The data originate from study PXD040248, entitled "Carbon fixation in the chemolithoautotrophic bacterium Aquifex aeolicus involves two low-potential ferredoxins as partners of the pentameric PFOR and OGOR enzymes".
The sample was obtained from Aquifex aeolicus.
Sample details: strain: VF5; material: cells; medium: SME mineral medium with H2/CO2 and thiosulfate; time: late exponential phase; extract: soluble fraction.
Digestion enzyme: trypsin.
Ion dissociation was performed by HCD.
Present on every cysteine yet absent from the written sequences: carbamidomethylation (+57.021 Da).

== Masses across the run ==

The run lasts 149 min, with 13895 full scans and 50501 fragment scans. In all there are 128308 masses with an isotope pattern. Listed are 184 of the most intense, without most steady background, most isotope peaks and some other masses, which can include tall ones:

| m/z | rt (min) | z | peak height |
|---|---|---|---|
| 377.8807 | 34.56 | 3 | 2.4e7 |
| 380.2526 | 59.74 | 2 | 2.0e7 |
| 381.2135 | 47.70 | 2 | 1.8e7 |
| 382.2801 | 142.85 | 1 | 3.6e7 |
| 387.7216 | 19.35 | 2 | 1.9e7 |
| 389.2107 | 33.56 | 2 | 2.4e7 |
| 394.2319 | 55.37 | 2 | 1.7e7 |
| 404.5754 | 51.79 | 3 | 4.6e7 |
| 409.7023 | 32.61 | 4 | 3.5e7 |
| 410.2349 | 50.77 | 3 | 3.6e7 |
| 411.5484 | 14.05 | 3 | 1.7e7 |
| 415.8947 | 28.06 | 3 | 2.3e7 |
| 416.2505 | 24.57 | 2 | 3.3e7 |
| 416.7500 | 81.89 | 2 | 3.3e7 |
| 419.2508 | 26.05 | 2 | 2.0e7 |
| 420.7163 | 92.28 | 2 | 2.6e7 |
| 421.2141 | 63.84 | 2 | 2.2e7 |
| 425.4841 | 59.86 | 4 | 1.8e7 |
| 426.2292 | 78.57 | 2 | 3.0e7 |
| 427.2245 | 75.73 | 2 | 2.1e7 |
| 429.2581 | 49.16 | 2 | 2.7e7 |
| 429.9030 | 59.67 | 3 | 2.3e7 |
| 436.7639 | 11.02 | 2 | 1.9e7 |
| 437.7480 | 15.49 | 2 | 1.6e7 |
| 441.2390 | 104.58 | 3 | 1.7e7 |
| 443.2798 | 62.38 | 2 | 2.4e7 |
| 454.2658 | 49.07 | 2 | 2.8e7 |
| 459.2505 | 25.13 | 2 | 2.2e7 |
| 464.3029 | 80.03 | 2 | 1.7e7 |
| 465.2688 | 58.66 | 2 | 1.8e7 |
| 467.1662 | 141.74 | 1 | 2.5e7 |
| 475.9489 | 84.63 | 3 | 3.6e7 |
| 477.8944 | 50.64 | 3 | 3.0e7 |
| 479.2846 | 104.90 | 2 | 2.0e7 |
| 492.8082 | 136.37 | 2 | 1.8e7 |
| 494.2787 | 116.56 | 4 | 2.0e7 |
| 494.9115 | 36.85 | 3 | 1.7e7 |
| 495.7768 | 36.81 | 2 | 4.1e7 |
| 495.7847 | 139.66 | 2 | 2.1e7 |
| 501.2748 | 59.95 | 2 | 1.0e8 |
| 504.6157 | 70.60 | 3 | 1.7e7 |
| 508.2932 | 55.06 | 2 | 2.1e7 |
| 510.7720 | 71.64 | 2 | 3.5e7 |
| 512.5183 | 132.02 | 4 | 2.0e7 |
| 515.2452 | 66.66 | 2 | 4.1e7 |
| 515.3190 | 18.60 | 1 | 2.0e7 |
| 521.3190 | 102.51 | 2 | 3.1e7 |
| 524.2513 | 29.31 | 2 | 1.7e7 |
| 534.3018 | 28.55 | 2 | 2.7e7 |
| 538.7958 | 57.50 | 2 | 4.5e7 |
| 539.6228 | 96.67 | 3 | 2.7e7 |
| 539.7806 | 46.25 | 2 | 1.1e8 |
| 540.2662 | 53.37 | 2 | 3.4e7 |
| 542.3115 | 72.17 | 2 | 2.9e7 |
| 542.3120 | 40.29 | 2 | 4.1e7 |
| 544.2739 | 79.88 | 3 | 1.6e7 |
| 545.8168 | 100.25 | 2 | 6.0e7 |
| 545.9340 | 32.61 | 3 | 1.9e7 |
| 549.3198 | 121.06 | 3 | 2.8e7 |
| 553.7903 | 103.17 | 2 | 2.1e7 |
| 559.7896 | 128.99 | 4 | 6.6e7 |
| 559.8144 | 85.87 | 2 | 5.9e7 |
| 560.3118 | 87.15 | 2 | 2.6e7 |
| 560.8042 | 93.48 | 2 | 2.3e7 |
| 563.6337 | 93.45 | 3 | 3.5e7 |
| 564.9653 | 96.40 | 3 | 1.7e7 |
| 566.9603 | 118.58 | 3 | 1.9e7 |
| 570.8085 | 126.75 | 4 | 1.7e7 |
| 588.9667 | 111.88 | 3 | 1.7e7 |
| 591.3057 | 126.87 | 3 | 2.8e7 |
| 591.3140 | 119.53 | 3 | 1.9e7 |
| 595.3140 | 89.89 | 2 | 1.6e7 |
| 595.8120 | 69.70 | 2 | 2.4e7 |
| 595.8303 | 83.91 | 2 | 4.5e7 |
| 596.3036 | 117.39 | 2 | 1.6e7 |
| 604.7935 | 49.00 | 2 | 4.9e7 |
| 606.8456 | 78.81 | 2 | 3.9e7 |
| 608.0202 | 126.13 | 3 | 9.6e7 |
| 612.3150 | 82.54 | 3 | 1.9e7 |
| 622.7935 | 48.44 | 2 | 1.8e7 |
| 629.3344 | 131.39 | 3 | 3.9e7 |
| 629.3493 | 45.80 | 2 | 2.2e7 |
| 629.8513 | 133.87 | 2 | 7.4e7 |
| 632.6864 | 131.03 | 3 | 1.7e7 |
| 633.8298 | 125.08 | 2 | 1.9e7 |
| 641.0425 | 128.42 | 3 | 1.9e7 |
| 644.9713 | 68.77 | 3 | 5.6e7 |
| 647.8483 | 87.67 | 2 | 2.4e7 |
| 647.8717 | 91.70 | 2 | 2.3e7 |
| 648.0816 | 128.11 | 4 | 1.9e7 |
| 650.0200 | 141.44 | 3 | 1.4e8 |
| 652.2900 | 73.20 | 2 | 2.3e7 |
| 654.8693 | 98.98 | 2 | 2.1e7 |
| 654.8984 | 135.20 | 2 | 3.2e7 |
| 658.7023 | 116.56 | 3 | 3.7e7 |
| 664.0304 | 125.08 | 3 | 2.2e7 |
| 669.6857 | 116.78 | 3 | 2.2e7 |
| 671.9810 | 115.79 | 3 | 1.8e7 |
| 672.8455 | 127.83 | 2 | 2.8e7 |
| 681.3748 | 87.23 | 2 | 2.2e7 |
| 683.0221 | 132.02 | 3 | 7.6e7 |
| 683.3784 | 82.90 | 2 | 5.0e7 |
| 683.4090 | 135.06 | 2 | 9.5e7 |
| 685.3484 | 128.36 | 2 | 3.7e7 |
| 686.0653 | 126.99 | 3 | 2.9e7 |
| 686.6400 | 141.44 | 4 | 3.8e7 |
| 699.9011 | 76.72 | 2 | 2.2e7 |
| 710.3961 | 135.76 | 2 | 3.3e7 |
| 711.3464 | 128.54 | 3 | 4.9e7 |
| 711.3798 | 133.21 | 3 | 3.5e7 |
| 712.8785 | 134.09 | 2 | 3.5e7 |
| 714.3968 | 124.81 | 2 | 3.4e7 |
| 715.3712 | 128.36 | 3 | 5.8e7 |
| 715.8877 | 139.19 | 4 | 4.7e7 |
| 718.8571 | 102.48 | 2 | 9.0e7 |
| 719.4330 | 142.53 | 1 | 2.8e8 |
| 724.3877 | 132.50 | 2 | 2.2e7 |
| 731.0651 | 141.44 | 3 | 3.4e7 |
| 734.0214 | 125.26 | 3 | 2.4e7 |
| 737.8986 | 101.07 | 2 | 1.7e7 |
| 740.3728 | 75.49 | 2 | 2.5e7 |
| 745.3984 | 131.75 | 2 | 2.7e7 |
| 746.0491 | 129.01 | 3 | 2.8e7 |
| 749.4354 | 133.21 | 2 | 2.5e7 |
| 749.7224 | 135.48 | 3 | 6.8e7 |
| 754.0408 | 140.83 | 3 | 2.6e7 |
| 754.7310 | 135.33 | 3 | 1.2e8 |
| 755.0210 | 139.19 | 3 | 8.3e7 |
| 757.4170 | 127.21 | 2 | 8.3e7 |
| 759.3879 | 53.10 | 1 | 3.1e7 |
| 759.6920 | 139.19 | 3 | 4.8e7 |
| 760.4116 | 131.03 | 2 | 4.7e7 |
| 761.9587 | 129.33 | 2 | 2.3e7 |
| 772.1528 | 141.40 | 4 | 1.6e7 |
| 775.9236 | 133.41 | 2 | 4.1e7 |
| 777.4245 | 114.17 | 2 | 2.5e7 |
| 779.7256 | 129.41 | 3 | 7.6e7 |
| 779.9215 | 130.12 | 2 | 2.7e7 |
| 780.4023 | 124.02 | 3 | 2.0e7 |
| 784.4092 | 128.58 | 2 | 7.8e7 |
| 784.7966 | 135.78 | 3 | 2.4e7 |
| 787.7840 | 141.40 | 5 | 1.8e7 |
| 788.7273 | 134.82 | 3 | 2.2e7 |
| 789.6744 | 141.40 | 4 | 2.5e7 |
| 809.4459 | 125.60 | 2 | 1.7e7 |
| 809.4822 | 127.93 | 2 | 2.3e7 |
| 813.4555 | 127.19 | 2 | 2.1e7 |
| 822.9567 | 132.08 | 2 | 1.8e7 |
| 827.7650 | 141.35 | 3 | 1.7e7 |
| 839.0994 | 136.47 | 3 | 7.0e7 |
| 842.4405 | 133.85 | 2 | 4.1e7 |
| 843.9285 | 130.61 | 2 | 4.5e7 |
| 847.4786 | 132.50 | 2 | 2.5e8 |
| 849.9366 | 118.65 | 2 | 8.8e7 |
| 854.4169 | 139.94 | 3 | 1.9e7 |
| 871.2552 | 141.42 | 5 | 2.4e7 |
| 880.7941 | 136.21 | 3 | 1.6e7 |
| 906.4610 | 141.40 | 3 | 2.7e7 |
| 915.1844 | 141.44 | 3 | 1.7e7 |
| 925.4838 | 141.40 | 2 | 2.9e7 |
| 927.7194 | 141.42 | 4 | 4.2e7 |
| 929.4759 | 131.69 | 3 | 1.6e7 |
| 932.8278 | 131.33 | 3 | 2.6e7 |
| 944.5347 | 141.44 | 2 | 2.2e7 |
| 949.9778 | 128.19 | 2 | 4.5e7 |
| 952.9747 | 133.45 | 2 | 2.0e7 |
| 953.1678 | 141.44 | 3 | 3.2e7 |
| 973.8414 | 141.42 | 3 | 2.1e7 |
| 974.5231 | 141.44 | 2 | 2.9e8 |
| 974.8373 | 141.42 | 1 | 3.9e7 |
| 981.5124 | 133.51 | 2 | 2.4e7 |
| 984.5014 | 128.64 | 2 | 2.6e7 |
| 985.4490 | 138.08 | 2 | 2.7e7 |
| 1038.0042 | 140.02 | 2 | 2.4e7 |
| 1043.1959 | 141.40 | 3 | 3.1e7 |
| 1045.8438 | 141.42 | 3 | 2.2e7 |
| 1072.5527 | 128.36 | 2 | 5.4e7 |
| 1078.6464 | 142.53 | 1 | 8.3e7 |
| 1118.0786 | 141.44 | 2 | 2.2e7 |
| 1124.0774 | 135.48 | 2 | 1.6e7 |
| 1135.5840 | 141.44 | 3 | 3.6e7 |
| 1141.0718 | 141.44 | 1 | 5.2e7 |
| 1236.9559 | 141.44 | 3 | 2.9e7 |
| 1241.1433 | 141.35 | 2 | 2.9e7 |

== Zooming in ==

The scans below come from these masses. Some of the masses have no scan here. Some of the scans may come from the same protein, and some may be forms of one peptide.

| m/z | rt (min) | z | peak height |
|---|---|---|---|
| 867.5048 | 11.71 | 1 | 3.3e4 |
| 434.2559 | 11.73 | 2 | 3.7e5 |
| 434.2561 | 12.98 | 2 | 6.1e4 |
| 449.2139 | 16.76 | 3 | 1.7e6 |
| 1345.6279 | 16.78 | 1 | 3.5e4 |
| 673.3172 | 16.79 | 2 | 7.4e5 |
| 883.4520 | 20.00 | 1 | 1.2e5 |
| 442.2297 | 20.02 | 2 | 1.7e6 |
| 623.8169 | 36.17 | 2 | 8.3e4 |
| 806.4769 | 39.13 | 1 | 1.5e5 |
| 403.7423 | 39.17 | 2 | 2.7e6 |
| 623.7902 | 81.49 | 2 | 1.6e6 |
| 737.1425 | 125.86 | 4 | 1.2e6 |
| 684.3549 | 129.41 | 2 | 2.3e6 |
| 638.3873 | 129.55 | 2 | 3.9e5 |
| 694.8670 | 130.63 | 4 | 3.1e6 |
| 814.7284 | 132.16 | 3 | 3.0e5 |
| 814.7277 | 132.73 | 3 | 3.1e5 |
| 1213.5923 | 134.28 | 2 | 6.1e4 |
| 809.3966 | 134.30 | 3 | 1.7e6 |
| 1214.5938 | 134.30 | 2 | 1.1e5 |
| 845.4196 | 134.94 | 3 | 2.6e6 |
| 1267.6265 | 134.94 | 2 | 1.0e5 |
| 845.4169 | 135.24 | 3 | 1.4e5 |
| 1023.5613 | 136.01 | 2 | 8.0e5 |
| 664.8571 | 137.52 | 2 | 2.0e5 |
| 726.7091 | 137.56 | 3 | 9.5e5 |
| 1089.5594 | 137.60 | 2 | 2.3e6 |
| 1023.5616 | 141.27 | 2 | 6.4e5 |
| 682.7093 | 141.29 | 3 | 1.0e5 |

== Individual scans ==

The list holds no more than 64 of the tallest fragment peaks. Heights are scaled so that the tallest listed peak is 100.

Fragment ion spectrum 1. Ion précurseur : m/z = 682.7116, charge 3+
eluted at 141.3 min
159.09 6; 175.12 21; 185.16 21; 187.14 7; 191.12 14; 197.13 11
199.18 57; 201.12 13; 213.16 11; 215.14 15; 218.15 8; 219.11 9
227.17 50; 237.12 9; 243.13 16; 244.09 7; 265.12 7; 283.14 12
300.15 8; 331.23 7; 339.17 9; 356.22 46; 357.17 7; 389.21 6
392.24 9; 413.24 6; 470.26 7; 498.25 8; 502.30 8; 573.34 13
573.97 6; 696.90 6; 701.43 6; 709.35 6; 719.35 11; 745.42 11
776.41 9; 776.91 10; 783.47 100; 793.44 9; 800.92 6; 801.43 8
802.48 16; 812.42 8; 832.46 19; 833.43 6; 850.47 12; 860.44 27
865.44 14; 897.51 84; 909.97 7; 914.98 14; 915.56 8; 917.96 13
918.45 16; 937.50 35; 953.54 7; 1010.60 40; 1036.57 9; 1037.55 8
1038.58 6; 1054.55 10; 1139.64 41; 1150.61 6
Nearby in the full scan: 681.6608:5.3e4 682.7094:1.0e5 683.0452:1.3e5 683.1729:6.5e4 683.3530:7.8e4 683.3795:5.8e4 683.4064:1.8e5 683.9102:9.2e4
Peak identities:
mz,ion
218.15,y2 +AK
331.23,y3 +L
793.44,y7
850.47,y8 +G
937.50,y9 +S
1036.57,y10 +V
227.17,b2 +LL
413.24,b4 +GE
201.12,y2-17
776.41,y7-17
832.46,y8-18
833.43,y8-17
199.18,a2
244.09,internal GAD
300.15,internal LGE
357.17,internal GELG
What it could be:
  LLGELGAGADIVSGGELYLAK: 0.90
Probable co-eluting peptide: LLEINPLAIVDR [z=2] - y1 175.12, b3 356.22, y3 389.21, y4 502.30, y5 573.34, y7 783.47, y8 897.51, y9 1010.60, y10 1139.64

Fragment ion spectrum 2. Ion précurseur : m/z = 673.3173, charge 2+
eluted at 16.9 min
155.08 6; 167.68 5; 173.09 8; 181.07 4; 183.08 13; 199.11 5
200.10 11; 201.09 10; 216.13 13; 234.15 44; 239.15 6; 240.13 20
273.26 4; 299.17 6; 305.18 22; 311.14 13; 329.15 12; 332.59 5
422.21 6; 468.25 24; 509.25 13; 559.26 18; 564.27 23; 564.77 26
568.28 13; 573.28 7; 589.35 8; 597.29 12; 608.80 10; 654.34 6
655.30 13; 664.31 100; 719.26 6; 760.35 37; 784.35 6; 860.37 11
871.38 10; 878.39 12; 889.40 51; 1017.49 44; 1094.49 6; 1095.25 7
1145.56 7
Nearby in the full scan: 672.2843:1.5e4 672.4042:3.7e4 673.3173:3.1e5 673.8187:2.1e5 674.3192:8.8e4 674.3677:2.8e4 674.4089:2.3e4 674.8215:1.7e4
Peak identities:
mz,ion
234.15,y2 +SK
305.18,y3 +A
468.25,y4 +Y
597.29,y5 +E
760.35,y6 +Y
889.40,y7 +E
1017.49,y8 +K
509.25,y8^2+
1145.56,y9 +Q
573.28,y9^2+
608.80,y10^2+ +A
201.09,b2 +EA
329.15,b3 +Q
878.39,b7
216.13,y2-18
871.38,y7-18
564.27,y9-18^2+
564.77,y9-17^2+
183.08,b2-18
311.14,b3-18
568.28,b5-18
860.37,b7-18
1094.49,b9-18
173.09,a2
664.31,prec-18^2+
200.10,internal AQ
What it could be:
  EAQKEYEYASK: 0.99

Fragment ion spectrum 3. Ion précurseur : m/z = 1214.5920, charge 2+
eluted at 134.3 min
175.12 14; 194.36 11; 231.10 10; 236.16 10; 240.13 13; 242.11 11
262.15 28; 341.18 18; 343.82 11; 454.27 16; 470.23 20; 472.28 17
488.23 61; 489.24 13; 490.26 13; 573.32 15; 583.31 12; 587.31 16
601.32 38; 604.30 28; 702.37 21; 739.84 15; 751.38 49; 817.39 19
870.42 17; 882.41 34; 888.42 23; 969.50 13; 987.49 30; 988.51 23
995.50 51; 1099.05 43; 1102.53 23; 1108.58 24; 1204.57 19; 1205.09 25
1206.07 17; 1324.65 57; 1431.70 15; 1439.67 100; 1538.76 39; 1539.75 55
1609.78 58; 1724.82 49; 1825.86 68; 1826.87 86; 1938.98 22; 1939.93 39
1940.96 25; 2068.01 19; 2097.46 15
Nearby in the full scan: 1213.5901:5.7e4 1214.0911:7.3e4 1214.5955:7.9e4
Peak identities:
mz,ion
175.12,y1 +R
262.15,y2 +S
490.26,y4 +VE
604.30,y5 +N
751.38,y6 +F
882.41,y7 +M
995.50,y8 +L
1108.58,y9 +I
1324.65,y11 +SE
1439.67,y12 +D
1538.76,y13 +V
1609.78,y14 +A
1724.82,y15 +D
1825.86,y16 +T
1938.98,y17 +L
2068.01,y18 +E
231.10,b2 +TE
488.23,b4 +KE
601.32,b5 +L
702.37,b6 +T
817.39,b7 +D
888.42,b8 +A
987.49,b9 +V
1102.53,b10 +D
1431.70,b13 +SEI
341.18,b3-18
470.23,b4-18
583.31,b5-18
870.42,b8-18
969.50,b9-18
1204.57,prec-18^2+
1205.09,prec-17^2+
472.28,internal KELT
1539.75,y13 isotope
1826.87,y16 isotope
What it could be:
  TEKELTDAVDSEILMFNVESR at M+2: 0.99

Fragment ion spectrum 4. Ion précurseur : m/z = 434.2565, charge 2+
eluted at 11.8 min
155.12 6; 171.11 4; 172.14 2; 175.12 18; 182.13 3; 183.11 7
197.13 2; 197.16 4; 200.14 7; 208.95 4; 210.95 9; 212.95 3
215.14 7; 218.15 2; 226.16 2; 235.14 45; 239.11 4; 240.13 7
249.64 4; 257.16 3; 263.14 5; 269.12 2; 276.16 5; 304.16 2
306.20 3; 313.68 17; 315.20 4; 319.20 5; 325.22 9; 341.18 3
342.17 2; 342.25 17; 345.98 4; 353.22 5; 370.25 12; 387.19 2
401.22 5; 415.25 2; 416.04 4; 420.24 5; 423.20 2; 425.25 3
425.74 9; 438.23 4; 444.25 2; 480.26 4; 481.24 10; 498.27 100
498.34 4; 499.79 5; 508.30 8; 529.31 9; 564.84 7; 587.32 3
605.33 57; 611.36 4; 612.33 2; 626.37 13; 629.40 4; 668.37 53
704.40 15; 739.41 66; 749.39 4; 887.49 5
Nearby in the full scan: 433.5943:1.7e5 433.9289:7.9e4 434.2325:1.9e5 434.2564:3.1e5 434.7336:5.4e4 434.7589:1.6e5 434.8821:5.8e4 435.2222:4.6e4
Peak identities:
mz,ion
175.12,y1 +R
304.16,y2 +E
401.22,y3 +P
498.27,y4 +P
249.64,y4^2+
611.36,y5 +I
668.37,y6 +G
739.41,y7 +A
200.14,b2 +KA
257.16,b3 +G
370.25,b4 +I
480.26,y4-18
481.24,y4-17
182.13,b2-18
183.11,b2-17
240.13,b3-17
353.22,b4-17
172.14,a2
342.25,a4
425.25,prec-18^2+
425.74,prec-17^2+
171.11,internal GI
What it could be:
  KAGIPPER: 0.99

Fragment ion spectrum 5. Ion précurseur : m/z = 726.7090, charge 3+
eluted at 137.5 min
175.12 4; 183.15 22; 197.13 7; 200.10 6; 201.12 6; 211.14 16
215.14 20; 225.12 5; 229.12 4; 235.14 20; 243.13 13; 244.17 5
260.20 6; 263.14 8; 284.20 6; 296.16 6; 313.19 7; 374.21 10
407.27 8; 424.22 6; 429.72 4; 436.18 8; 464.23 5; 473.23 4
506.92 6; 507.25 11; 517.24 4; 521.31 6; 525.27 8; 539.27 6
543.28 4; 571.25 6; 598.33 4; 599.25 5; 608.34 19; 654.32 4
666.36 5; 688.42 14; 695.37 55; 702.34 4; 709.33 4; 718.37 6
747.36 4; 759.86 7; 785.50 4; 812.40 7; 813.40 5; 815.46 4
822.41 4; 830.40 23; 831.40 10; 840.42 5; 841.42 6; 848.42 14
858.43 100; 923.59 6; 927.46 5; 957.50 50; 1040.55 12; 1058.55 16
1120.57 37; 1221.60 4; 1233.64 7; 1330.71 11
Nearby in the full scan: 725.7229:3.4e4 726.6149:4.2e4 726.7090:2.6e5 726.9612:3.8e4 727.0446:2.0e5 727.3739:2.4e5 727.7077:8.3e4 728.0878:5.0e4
Peak identities:
mz,ion
260.20,y2 +IK
407.27,y3 +F
521.31,y4 +N
608.34,y5 +S
695.37,y6 +S
858.43,y7 +Y
429.72,y7^2+
957.50,y8 +V
1120.57,y9 +Y
1330.71,y11 +PL
243.13,b2 +EL
543.28,b5 +AQT
747.36,b7 +FG
848.42,b8 +T
1058.55,b10 +PL
1221.60,b11 +Y
840.42,y7-18
841.42,y7-17
225.12,b2-18
296.16,b3-18
424.22,b4-18
525.27,b5-18
830.40,b8-18
831.40,b8-17
927.46,b9-18
1040.55,b10-18
215.14,a2
183.15,internal PL-28
200.10,internal AQ
211.14,internal PL
235.14,internal YV-28
263.14,internal YV
313.19,internal LAQ
374.21,internal PLY
436.18,internal SSNF
What it could be:
  ELAQTFGTPLYVYSSNFIK: 0.99

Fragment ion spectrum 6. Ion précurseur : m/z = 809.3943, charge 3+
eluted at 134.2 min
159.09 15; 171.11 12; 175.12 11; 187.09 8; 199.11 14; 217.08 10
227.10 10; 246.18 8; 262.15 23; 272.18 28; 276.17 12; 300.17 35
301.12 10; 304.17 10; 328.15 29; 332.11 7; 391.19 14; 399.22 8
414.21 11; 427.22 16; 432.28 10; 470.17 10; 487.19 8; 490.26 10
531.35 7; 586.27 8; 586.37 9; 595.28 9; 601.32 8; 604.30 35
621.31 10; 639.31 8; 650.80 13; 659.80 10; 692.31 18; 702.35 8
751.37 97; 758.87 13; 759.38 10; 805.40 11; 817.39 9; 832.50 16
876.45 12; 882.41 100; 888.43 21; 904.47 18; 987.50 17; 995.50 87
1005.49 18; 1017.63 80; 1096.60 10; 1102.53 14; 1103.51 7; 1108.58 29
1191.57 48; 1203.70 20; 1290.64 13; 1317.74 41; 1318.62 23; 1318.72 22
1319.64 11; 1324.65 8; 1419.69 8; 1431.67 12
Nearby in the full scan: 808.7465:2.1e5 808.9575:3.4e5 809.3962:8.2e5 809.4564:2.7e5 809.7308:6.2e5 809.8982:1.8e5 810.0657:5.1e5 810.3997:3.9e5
Peak identities:
mz,ion
175.12,y1 +R
262.15,y2 +S
391.19,y3 +E
490.26,y4 +V
604.30,y5 +N
751.37,y6 +F
882.41,y7 +M
995.50,y8 +L
1108.58,y9 +I
1324.65,y11 +SE
805.40,y14^2+ +AVD
601.32,b5
817.39,b7 +TD
888.43,b8 +A
987.50,b9 +V
1102.53,b10 +D
595.28,b11^2+ +S
659.80,b12^2+ +E
1431.67,b13 +I
586.27,b11-18^2+
650.80,b12-18^2+
171.11,internal AV
217.08,internal TD
332.11,internal DSE
What it could be:
  TEKELTDAVDSEILMFNVESR: 0.99
Probable co-eluting peptide: TPEVWECLEEVVK [z=2] - b2 199.11, y2 246.18, b3 328.15, b4 427.22, y7 876.45, y8 1005.49, y9 1191.57, y10 1290.64

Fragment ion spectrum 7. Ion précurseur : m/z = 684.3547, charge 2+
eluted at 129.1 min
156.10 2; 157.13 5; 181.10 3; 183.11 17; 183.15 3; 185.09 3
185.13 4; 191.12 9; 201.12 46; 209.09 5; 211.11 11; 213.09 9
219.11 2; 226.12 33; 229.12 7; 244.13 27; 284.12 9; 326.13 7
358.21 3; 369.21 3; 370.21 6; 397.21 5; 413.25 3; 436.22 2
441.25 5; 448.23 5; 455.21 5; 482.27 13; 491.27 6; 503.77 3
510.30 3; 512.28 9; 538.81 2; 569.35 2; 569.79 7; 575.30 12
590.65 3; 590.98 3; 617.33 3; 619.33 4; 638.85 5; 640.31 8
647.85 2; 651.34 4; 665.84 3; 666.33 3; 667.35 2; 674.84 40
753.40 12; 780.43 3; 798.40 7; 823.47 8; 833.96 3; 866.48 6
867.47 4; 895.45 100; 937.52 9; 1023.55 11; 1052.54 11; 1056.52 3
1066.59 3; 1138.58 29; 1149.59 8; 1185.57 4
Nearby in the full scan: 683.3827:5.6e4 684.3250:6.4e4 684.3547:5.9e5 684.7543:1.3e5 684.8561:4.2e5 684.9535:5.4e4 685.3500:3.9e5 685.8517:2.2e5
Peak identities:
mz,ion
640.31,y5
753.40,y6 +I
866.48,y7 +L
937.52,y8 +A
1052.54,y9 +D
1149.59,y10 +P
575.30,y10^2+
219.11,b2 +AF
191.12,a2
What it could be:
  AFPDALICYAVK: 0.90

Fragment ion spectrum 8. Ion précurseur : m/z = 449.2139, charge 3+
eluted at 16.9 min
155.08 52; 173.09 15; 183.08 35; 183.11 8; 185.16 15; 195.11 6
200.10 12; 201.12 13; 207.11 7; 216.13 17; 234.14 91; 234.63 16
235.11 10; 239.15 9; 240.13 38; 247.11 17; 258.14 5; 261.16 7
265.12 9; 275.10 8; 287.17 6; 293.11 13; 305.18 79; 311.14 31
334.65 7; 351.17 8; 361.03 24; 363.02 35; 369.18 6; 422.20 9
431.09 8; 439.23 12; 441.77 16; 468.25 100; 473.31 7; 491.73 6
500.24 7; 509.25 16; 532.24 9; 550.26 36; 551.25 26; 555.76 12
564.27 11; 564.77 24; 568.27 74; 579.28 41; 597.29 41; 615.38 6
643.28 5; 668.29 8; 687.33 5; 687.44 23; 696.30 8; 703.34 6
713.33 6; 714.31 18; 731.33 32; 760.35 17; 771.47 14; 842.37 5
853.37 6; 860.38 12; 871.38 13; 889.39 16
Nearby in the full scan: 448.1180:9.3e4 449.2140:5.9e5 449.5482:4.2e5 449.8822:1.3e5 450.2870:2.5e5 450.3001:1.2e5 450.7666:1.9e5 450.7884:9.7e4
Same neutral mass as scan 2, in a different charge state and at about the same time. The peaks in common include that scan's y2, y3, y4, y5, y6, y7 and y8^2+.
Peak identities:
mz,ion
234.14,y2 +SK
305.18,y3 +A
468.25,y4 +Y
234.63,y4^2+
597.29,y5 +E
760.35,y6 +Y
889.39,y7 +E
509.25,y8^2+ +K
216.13,y2-18
287.17,y3-18
579.28,y5-18
871.38,y7-18
500.24,y8-18^2+
564.27,y9-18^2+
564.77,y9-17^2+
183.08,b2-18
311.14,b3-18
439.23,b4-18
568.27,b5-18
731.33,b6-18
860.38,b7-18
173.09,a2
200.10,internal AQ
207.11,internal YA-28
235.11,internal YA
240.13,internal KE-18
258.14,internal KE
265.12,internal EY-28
275.10,internal EY-18
293.11,internal EY
What it could be:
  EAQKEYEYASK: 0.99

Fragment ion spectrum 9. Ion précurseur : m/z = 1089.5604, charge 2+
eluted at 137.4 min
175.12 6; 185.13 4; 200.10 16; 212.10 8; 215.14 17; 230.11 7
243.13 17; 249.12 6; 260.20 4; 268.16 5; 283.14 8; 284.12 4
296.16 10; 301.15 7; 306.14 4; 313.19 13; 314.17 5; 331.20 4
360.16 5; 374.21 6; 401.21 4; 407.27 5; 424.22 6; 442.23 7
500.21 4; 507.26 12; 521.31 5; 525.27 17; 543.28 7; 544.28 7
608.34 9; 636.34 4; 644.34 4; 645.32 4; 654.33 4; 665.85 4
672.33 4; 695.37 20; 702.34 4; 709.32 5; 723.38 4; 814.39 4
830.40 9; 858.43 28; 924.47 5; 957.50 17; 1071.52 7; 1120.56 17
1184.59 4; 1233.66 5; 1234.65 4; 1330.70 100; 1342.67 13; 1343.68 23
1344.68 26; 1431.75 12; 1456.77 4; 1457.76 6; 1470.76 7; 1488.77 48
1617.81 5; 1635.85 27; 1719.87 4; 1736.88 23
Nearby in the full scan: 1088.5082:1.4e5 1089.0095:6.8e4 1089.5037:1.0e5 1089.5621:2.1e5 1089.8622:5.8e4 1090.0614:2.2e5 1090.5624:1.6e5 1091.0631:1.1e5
Same neutral mass as scan 5, at another charge and at about the same time. Recurring here: scan 5's y3, y4, y5, y6, y7, y8, y9 and y11.
Peak identities:
mz,ion
260.20,y2 +IK
407.27,y3 +F
521.31,y4 +N
608.34,y5 +S
695.37,y6 +S
858.43,y7 +Y
957.50,y8 +V
1120.56,y9 +Y
1233.66,y10 +L
1330.70,y11 +P
665.85,y11^2+
1431.75,y12 +T
1488.77,y13 +G
1635.85,y14 +F
1736.88,y15 +T
243.13,b2 +EL
314.17,b3 +A
442.23,b4 +Q
543.28,b5 +T
1470.76,y13-18
1617.81,y14-18
1719.87,y15-17
924.47,y16-17^2+
296.16,b3-18
424.22,b4-18
525.27,b5-18
672.33,b6-18
830.40,b8-18
215.14,a2
185.13,internal LA
200.10,internal AQ
212.10,internal QT-18
230.11,internal QT
249.12,internal TF
283.14,internal AQT-18
301.15,internal AQT
306.14,internal TFG
313.19,internal LAQ
374.21,internal PLY
636.34,internal PLYVY
What it could be:
  ELAQTFGTPLYVYSSNFIK: 0.99

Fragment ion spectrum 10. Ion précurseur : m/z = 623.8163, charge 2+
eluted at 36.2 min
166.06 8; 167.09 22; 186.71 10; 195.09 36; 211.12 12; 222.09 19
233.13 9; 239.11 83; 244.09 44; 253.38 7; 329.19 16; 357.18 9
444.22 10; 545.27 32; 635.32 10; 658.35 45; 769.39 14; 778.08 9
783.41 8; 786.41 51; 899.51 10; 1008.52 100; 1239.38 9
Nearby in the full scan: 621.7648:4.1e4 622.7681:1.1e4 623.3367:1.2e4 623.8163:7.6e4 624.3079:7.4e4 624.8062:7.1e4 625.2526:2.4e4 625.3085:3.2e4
Peak identities:
mz,ion
635.32,y6
1008.52,y9 +PYI
239.11,b2 +TH
211.12,a2
What it could be:
  THPYIATGMQK: 0.60

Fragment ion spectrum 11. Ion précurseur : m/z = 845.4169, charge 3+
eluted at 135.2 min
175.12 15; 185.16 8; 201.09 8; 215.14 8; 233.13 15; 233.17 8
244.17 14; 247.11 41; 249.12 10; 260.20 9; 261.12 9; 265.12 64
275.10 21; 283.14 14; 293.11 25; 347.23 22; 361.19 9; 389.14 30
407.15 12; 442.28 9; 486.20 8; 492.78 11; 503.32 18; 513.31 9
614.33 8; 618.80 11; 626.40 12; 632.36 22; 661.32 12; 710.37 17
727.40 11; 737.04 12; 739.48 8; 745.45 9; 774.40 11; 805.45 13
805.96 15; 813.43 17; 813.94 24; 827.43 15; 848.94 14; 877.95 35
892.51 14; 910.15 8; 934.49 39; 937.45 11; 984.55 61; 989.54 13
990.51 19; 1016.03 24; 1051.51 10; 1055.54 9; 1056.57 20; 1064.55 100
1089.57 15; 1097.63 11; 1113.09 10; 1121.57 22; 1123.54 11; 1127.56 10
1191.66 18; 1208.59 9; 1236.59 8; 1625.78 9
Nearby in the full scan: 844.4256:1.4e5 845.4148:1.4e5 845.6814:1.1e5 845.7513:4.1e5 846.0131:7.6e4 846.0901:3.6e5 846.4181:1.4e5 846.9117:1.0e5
Peak identities:
mz,ion
260.20,y2 +LK
347.23,y3 +S
503.32,y5 +GV
632.36,y6 +E
745.45,y7 +I
892.51,y8 +F
1191.66,y11 +GEL
813.43,y14^2+ +YRD
877.95,y15^2+ +E
934.49,y16^2+ +L
1016.03,y17^2+ +Y
1064.55,y18^2+ +P
1121.57,y19^2+ +N
293.11,b2 +EY
407.15,b3 +N
215.14,y4-17^2+
1055.54,y18-18^2+
275.10,b2-18
389.14,b3-18
486.20,b4-18
265.12,a2
233.13,internal PY-28
261.12,internal PY
813.94,y14^2+ isotope
What it could be:
  EYNPYLEYRDGELFIEGVSLK: 0.99

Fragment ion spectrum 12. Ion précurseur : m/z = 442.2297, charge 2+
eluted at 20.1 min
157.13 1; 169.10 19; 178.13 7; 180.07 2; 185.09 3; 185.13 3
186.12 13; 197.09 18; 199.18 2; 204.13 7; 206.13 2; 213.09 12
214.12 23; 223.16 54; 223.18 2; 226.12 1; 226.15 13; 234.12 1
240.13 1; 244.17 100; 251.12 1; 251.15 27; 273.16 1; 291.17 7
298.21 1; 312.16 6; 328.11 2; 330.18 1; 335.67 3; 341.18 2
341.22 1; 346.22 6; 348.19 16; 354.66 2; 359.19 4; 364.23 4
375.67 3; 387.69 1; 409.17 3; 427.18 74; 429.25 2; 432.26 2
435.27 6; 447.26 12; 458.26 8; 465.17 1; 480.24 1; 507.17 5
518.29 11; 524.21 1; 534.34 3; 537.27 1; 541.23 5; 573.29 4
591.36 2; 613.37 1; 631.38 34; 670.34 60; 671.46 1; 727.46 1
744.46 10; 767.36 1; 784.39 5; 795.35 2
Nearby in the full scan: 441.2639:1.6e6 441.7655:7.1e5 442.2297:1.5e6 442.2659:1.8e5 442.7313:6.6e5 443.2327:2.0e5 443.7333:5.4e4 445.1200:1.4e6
Peak identities:
mz,ion
244.17,y2 +PK
359.19,y3 +D
458.26,y4 +V
573.29,y5 +D
670.34,y6 +P
335.67,y6^2+
784.39,y7 +N
214.12,b2 +VN
226.15,y2-18
341.18,y3-18
767.36,y7-17
197.09,b2-17
409.17,b4-17
186.12,a2
312.16,internal PDV
427.18,internal PDVD
What it could be:
  VNPDVDPK: 0.99
Probable co-eluting peptide: HIIAVGSGK [z=2] - y2 204.13, b2 251.15, y3 291.17, y4 348.19, b3 364.23, b4 435.27, y5 447.26, y6 518.29, b5 534.34, b6 591.36, y7 631.38, y8 744.46

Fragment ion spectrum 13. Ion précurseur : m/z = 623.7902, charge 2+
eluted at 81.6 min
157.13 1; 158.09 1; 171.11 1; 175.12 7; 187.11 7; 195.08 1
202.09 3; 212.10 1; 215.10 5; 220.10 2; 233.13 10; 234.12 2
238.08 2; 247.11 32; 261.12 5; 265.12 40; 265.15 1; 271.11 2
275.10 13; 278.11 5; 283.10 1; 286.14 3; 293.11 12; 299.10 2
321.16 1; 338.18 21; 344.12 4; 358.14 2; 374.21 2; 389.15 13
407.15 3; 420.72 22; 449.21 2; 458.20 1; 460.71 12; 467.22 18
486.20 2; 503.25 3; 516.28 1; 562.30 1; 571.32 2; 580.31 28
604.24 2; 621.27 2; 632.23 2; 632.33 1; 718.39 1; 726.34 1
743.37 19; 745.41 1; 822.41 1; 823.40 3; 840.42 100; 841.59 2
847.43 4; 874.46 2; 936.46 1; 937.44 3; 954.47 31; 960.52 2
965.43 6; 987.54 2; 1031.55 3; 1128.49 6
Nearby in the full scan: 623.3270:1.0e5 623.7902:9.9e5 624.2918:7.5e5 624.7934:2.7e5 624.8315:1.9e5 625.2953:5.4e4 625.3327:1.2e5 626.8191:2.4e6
Relative to scan 11, this peptide measures about 1287.66 Da lighter. The peaks in common include that scan's b2 and b3. Shifted by that mass, divided by the ion's charge: that scan's y18^2+ to 420.72 (y6^2+ here).
Peak identities:
mz,ion
175.12,y1 +R
338.18,y2 +Y
467.22,y3 +E
580.31,y4 +L
743.37,y5 +Y
840.42,y6 +P
420.72,y6^2+
954.47,y7 +N
293.11,b2 +EY
407.15,b3 +N
158.09,y1-17
321.16,y2-17
449.21,y3-18
562.30,y4-18
726.34,y5-17
822.41,y6-18
823.40,y6-17
936.46,y7-18
937.44,y7-17
275.10,b2-18
389.15,b3-18
486.20,b4-18
265.12,a2
212.10,internal NP
233.13,internal PY-28
261.12,internal PY
278.11,internal YN
374.21,internal PYL
503.25,internal PYLE
What it could be:
  EYNPYLEYR: 0.99
Probable co-eluting peptide: DVAIEFHSLSK [z=2] - b2 215.10, b3 286.14, y5 571.32, y6 718.39, y7 847.43, y8 960.52, y9 1031.55

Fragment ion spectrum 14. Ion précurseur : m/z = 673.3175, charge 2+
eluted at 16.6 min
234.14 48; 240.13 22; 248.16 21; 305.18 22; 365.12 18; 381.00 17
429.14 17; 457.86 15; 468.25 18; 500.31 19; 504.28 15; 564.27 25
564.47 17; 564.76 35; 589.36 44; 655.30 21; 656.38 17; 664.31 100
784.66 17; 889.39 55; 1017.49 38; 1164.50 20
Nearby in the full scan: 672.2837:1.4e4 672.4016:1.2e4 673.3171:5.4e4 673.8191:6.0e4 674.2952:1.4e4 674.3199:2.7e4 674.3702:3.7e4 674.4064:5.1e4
Same precursor as scan 2 and at about the same time. Shared peaks include scan 2's y2, y3, y4, y7 and y8.
Peak identities:
mz,ion
234.14,y2 +SK
305.18,y3 +A
468.25,y4 +Y
889.39,y7 +EYE
1017.49,y8 +K
564.27,y9-18^2+
564.76,y9-17^2+
664.31,prec-18^2+
What it could be:
  EAQKEYEYASK: 0.99

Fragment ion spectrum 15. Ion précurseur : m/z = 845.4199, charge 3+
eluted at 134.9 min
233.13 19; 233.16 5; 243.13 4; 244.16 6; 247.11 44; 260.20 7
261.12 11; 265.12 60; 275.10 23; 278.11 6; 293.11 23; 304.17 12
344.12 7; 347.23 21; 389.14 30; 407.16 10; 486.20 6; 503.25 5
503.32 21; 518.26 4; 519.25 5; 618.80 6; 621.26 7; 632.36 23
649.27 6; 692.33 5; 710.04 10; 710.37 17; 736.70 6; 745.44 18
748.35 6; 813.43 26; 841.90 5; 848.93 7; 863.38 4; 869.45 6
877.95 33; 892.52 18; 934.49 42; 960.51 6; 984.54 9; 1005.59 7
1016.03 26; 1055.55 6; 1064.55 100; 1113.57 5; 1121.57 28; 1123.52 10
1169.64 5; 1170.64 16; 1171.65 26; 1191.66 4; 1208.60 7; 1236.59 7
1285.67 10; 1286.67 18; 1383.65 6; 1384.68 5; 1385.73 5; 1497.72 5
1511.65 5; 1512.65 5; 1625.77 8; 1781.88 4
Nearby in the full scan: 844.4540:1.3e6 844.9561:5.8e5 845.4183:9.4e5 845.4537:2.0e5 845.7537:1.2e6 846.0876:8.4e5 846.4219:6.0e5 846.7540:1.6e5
Same precursor as scan 11 and at about the same time. Recurring here: scan 11's y8, y11, y14^2+, y15^2+, y16^2+, y17^2+, y18^2+ and y19^2+.
Peak identities:
mz,ion
260.20,y2 +LK
347.23,y3 +S
503.32,y5 +GV
632.36,y6 +E
745.44,y7 +I
892.52,y8 +F
1005.59,y9 +L
1191.66,y11 +GE
813.43,y14^2+ +YRD
877.95,y15^2+ +E
934.49,y16^2+ +L
1016.03,y17^2+ +Y
1064.55,y18^2+ +P
710.04,y18^3+
1121.57,y19^2+ +N
293.11,b2 +EY
407.16,b3 +N
1055.55,y18-18^2+
275.10,b2-18
389.14,b3-18
486.20,b4-18
1511.65,b12-18
265.12,a2
233.13,internal PY-28
243.13,internal LE
261.12,internal PY
278.11,internal YN
503.25,internal PYLE
710.37,y18^3+ isotope
1512.65,b12-18 isotope
What it could be:
  EYNPYLEYRDGELFIEGVSLK: 0.99

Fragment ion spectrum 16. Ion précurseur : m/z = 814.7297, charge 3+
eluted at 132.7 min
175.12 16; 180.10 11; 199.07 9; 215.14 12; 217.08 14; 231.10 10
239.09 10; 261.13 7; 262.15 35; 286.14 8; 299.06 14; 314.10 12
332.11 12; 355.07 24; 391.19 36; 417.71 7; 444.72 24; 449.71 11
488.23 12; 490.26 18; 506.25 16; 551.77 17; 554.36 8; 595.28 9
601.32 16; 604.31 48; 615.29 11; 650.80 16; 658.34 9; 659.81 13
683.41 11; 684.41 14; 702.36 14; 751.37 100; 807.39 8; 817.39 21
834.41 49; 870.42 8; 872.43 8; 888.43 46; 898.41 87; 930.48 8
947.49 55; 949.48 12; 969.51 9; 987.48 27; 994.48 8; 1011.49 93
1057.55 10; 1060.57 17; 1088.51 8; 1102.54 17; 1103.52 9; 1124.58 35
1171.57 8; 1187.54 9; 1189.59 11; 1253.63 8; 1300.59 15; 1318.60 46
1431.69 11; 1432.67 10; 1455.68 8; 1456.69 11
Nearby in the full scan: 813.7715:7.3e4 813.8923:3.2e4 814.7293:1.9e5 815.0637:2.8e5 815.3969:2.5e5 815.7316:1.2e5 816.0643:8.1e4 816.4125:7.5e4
Against scan 6, this peptide measures about 16.01 Da heavier. The peaks in common include scan 6's b12^2+, b13, y1, y2, y3, y4, y5 and y6. Shifted by that mass: that scan's y7 to 898.41, y8 to 1011.49, y9 to 1124.58.
Peak identities:
mz,ion
175.12,y1 +R
262.15,y2 +S
391.19,y3 +E
490.26,y4 +V
604.31,y5 +N
751.37,y6 +F
898.41,y7 +M(ox)
449.71,y7^2+
1011.49,y8 +L
506.25,y8^2+
1124.58,y9 +I
1253.63,y10 +E
1455.68,y12 +DS
231.10,b2 +TE
180.10,b3^2+ +K
488.23,b4 +E
601.32,b5 +L
702.36,b6 +T
817.39,b7 +D
888.43,b8 +A
444.72,b8^2+
551.77,b10^2+ +VD
595.28,b11^2+ +S
1318.60,b12 +E
659.81,b12^2+
1431.69,b13 +I
834.41,y7-64
417.71,y7-64^2+
947.49,y8-64
1060.57,y9-64
870.42,b8-18
1300.59,b12-18
650.80,b12-18^2+
199.07,internal TD-18
215.14,internal LT
217.08,internal TD
261.13,internal LM(ox)
286.14,internal DAV
314.10,internal DSE-18
332.11,internal DSE
1456.69,y12 isotope
What it could be:
  TEKELTDAVDSEILM(ox)FNVESR: 0.99

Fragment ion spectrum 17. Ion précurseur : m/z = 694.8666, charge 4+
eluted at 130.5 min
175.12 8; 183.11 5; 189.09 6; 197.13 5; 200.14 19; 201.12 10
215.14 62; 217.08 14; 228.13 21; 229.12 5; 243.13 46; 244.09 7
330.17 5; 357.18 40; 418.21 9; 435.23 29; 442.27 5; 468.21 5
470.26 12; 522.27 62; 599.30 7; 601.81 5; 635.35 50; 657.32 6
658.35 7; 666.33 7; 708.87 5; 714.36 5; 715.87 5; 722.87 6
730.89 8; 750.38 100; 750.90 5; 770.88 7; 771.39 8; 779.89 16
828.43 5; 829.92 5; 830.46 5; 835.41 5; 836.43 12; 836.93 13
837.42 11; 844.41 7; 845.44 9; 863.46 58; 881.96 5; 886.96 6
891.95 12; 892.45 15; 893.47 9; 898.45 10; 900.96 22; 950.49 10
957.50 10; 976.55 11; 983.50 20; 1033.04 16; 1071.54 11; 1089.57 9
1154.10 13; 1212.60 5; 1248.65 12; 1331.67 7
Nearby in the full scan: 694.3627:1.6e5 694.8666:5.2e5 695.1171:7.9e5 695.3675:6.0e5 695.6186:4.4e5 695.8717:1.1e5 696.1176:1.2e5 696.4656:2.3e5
Peak identities:
mz,ion
175.12,y1 +R
435.23,y3 +PY
522.27,y4 +S
635.35,y5 +I
750.38,y6 +D
863.46,y7 +L
976.55,y8 +I
1248.65,y11 +GSQ
829.92,y14^2+ +CHI
898.45,y15^2+ +H
983.50,y17^2+ +GI
1033.04,y18^2+ +V
1089.57,y19^2+ +I
1154.10,y20^2+ +E
845.44,y22^3+ +NL
243.13,b2 +LE
357.18,b3 +N
470.26,b4 +L
599.30,b5 +E
836.93,b15^2+
900.96,b16^2+ +Q
957.50,b17^2+ +I
1071.54,b19^2+ +LD
418.21,y3-17
891.95,b16-18^2+
892.45,b16-17^2+
215.14,a2
442.27,a4
183.11,internal IS-18
200.14,internal NL-28
201.12,internal IS
228.13,internal NL
229.12,internal LD
244.09,internal EN
What it could be:
  LENLEIVGIHCHIGSQILDISPYR: 0.99

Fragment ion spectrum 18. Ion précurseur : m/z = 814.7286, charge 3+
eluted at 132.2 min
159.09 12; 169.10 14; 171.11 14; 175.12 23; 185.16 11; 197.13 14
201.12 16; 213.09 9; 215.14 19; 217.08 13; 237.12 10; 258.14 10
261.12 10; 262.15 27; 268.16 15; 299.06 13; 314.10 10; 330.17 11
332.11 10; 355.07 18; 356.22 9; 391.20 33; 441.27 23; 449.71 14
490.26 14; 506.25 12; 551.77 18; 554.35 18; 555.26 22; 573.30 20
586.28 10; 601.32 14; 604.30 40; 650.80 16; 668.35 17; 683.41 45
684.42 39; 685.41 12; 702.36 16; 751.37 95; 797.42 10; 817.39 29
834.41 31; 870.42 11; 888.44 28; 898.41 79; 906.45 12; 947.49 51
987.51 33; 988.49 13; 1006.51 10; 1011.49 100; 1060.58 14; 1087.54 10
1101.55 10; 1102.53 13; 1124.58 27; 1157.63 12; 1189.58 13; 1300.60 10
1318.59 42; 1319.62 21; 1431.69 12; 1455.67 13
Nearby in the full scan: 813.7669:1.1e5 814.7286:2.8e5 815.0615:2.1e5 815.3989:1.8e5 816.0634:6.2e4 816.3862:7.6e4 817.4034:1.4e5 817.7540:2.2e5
The same precursor as scan 16. The peaks in common include that scan's y5, y6, y7, y7^2+, y8, y8^2+, y9 and y12.
Peak identities:
mz,ion
175.12,y1 +R
262.15,y2 +S
391.20,y3 +E
490.26,y4 +V
604.30,y5 +N
751.37,y6 +F
898.41,y7 +M(ox)
449.71,y7^2+
1011.49,y8 +L
506.25,y8^2+
1124.58,y9 +I
1455.67,y12 +DSE
601.32,b5
702.36,b6 +T
817.39,b7 +D
888.44,b8 +A
987.51,b9 +V
1102.53,b10 +D
551.77,b10^2+
1189.58,b11 +S
1318.59,b12 +E
1431.69,b13 +I
237.12,y4-17^2+
834.41,y7-64
947.49,y8-64
1060.58,y9-64
213.09,b2-18
870.42,b8-18
586.28,b11-18^2+
1300.60,b12-18
650.80,b12-18^2+
171.11,internal AV
197.13,internal LT-18
215.14,internal LT
217.08,internal TD
258.14,internal EK
314.10,internal DSE-18
330.17,internal LTD
332.11,internal DSE
356.22,internal EIL
What it could be:
  TEKELTDAVDSEILM(ox)FNVESR: 0.99

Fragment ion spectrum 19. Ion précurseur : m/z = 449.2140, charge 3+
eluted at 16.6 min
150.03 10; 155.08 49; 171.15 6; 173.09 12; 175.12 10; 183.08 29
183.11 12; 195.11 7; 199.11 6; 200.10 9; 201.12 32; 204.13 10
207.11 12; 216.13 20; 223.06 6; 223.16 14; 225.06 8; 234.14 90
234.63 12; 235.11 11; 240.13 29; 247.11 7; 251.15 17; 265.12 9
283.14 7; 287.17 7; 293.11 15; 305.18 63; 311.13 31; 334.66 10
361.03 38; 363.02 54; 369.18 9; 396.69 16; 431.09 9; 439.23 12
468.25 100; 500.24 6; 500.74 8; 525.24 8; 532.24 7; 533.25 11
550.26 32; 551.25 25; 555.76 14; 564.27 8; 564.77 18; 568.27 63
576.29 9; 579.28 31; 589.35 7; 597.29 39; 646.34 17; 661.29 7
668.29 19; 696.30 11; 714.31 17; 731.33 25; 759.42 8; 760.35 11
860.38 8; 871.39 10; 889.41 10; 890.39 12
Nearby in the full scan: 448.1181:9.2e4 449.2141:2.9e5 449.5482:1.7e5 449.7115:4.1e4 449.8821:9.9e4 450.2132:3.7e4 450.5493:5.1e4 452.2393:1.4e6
Same neutral mass as scan 2, in a different charge state and at about the same time. The peaks in common include that scan's y2, y3, y4, y5 and y6.
Peak identities:
mz,ion
234.14,y2 +SK
305.18,y3 +A
468.25,y4 +Y
234.63,y4^2+
597.29,y5 +E
760.35,y6 +Y
216.13,y2-18
287.17,y3-18
579.28,y5-18
871.39,y7-18
500.24,y8-18^2+
500.74,y8-17^2+
564.27,y9-18^2+
564.77,y9-17^2+
183.08,b2-18
311.13,b3-18
439.23,b4-18
568.27,b5-18
731.33,b6-18
860.38,b7-18
173.09,a2
200.10,internal AQ
207.11,internal YA-28
235.11,internal YA
265.12,internal EY-28
293.11,internal EY
What it could be:
  EAQKEYEYASK: 0.99

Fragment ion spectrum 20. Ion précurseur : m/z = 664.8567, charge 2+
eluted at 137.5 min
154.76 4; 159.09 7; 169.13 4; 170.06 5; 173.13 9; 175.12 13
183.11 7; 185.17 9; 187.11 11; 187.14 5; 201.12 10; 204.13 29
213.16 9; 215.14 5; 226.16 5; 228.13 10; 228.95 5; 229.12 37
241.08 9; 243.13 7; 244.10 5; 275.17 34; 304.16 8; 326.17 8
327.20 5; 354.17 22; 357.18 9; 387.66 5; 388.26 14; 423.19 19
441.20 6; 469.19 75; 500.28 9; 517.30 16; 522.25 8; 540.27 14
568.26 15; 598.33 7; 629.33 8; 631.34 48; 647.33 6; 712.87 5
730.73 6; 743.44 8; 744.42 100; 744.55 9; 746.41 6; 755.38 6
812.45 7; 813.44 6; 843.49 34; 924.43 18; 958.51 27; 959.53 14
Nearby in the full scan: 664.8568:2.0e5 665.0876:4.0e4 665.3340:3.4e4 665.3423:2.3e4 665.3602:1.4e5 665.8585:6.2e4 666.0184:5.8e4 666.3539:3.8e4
Peak identities:
mz,ion
204.13,y2 +GK
275.17,y3 +A
388.26,y4 +I
517.30,y5 +E
631.34,y6 +N
744.42,y7 +L
843.49,y8 +V
958.51,y9 +D
187.11,y2-17
241.08,b2-17
354.17,b3-17
469.19,b4-17
568.26,b5-17
924.43,b8-17
185.17,internal VL-28
201.12,internal LD-28
213.16,internal VL
215.14,internal EL-28
228.13,internal LN
229.12,internal LD
243.13,internal EL
327.20,internal VLN
357.18,internal LNE
What it could be:
  QELDVLNEIAGK: 0.99

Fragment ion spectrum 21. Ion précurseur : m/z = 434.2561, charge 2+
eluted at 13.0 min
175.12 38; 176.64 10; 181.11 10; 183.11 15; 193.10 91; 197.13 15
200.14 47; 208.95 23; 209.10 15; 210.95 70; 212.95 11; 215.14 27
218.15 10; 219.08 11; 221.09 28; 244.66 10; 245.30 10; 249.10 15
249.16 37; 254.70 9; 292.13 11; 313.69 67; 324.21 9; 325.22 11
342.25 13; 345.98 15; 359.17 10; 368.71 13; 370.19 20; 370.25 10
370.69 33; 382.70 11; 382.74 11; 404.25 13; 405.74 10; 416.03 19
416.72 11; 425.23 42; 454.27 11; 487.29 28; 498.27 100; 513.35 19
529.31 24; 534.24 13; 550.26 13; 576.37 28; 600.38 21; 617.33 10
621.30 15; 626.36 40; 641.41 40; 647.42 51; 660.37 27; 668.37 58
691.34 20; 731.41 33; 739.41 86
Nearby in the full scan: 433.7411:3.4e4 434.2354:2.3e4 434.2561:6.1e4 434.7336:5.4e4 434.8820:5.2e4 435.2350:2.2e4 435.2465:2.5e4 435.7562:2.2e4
The same precursor as scan 4. The peaks in common include that scan's b2, b4, y1, y4, y6 and y7.
Peak identities:
mz,ion
175.12,y1 +R
498.27,y4 +PPE
668.37,y6 +GI
739.41,y7 +A
200.14,b2 +KA
370.25,b4 +GI
183.11,b2-17
342.25,a4
What it could be:
  KAGIPPER: 0.95

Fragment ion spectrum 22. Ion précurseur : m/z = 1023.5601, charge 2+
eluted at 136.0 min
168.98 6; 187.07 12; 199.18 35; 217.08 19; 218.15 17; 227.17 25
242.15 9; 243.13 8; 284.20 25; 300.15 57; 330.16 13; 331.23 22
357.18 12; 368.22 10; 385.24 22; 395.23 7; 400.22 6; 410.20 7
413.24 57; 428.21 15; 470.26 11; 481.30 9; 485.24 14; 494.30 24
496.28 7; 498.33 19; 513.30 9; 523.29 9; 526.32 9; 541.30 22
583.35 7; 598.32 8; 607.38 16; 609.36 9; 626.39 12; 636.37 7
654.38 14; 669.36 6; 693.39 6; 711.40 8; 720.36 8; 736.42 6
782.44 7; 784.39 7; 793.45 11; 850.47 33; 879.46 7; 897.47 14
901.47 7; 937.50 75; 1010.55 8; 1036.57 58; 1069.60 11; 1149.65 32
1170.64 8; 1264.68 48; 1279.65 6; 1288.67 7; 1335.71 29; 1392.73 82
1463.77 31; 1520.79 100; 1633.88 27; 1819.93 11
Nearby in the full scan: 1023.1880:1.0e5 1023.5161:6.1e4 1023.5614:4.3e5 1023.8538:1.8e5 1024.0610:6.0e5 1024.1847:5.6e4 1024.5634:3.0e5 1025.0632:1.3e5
The same neutral mass as scan 1, in a different charge state, but 5 min earlier. The peaks in common include scan 1's b2, b4, y2, y3, y7, y8, y9 and y10.
Peak identities:
mz,ion
218.15,y2 +AK
331.23,y3 +L
494.30,y4 +Y
607.38,y5 +L
736.42,y6 +E
793.45,y7 +G
850.47,y8 +G
937.50,y9 +S
1036.57,y10 +V
1149.65,y11 +I
1264.68,y12 +D
1335.71,y13 +A
1392.73,y14 +G
1463.77,y15 +A
1520.79,y16 +G
1633.88,y17 +L
1819.93,y19 +GE
227.17,b2 +LL
284.20,b3 +G
413.24,b4 +E
526.32,b5 +L
583.35,b6 +G
654.38,b7 +A
711.40,b8 +G
782.44,b9 +A
897.47,b10 +D
1010.55,b11 +I
901.47,y19-18^2+
395.23,b4-18
636.37,b7-18
693.39,b8-18
879.46,b10-18
199.18,a2
385.24,a4
498.33,a5
187.07,internal GE
242.15,internal LGA
243.13,internal EL
300.15,internal LGE
357.18,internal GELG
What it could be:
  LLGELGAGADIVSGGELYLAK: 0.99

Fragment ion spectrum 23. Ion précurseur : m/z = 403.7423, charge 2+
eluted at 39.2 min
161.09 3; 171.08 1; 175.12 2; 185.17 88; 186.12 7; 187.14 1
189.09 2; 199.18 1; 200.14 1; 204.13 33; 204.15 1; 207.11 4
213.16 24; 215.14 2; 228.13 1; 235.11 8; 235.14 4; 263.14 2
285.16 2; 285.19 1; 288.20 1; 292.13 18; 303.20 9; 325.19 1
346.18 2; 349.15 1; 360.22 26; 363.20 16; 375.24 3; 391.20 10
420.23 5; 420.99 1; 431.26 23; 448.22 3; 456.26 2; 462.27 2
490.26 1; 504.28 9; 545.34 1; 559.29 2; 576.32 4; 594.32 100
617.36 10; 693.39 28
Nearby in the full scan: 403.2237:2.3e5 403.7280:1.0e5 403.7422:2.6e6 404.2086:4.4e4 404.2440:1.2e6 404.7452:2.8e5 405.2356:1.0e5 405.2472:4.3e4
Peak identities:
mz,ion
204.13,y2 +GK
303.20,y3 +V
360.22,y4 +G
431.26,y5 +A
594.32,y6 +Y
693.39,y7 +V
213.16,b2 +IV
504.28,b5 +YAG
186.12,y2-18
185.17,a2
207.11,internal YA-28
228.13,internal AGV
235.11,internal YA
235.14,internal VY-28
263.14,internal VY
285.16,internal AGVG
292.13,internal YAG
391.20,internal VYAG
What it could be:
  IVYAGVGK: 0.99

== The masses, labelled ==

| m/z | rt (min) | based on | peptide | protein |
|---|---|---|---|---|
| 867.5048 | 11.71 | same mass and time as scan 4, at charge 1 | KAGIPPER | lysA |
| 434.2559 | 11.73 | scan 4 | KAGIPPER | lysA |
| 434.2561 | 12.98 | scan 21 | KAGIPPER | lysA |
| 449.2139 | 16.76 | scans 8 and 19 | EAQKEYEYASK | lysA |
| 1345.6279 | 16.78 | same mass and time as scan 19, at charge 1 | EAQKEYEYASK | lysA |
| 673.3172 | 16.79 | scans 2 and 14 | EAQKEYEYASK | lysA |
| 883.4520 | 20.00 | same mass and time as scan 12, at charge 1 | VNPDVDPK | lysA |
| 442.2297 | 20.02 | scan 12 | VNPDVDPK | lysA |
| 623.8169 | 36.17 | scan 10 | THPYIATGMQK (uncertain) | lysA, if the peptide is right |
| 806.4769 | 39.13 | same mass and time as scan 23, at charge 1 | IVYAGVGK | lysA |
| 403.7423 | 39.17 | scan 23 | IVYAGVGK | lysA |
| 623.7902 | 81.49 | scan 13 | EYNPYLEYR | lysA |
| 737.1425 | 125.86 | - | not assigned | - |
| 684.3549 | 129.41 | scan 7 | AFPDALICYAVK | lysA |
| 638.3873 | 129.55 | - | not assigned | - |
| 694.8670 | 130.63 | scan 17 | LENLEIVGIHCHIGSQILDISPYR | lysA |
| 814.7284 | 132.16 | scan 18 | TEKELTDAVDSEILM(ox)FNVESR | lysA |
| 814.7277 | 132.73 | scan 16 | TEKELTDAVDSEILM(ox)FNVESR | lysA |
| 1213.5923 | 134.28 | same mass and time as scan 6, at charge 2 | TEKELTDAVDSEILMFNVESR | lysA |
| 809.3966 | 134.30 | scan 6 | TEKELTDAVDSEILMFNVESR | lysA |
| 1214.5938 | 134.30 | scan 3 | TEKELTDAVDSEILMFNVESR at M+2 | lysA |
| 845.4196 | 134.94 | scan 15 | EYNPYLEYRDGELFIEGVSLK | lysA |
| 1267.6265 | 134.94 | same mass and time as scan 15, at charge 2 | EYNPYLEYRDGELFIEGVSLK | lysA |
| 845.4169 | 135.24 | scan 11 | EYNPYLEYRDGELFIEGVSLK | lysA |
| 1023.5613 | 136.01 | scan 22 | LLGELGAGADIVSGGELYLAK | lysA |
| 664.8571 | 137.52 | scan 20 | QELDVLNEIAGK | lysA |
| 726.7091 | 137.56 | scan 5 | ELAQTFGTPLYVYSSNFIK | lysA |
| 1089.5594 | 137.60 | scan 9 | ELAQTFGTPLYVYSSNFIK | lysA |
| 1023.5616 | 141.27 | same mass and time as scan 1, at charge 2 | LLGELGAGADIVSGGELYLAK | lysA |
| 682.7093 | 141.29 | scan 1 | LLGELGAGADIVSGGELYLAK | lysA |

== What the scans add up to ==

- Scans 1, 2, 3, 4, 5, 6, 7, 8, 9, 11, 12, 13, 14, 15, 16, 17, 18, 19, 20, 21, 22 and 23: 12 peptides of Diaminopimelate decarboxylase (lysA, O67262). These scans cover residues 6-45, 54-65, 75-144, 155-162 and 182-216 of its 420 residues. Scan 10 may belong here too.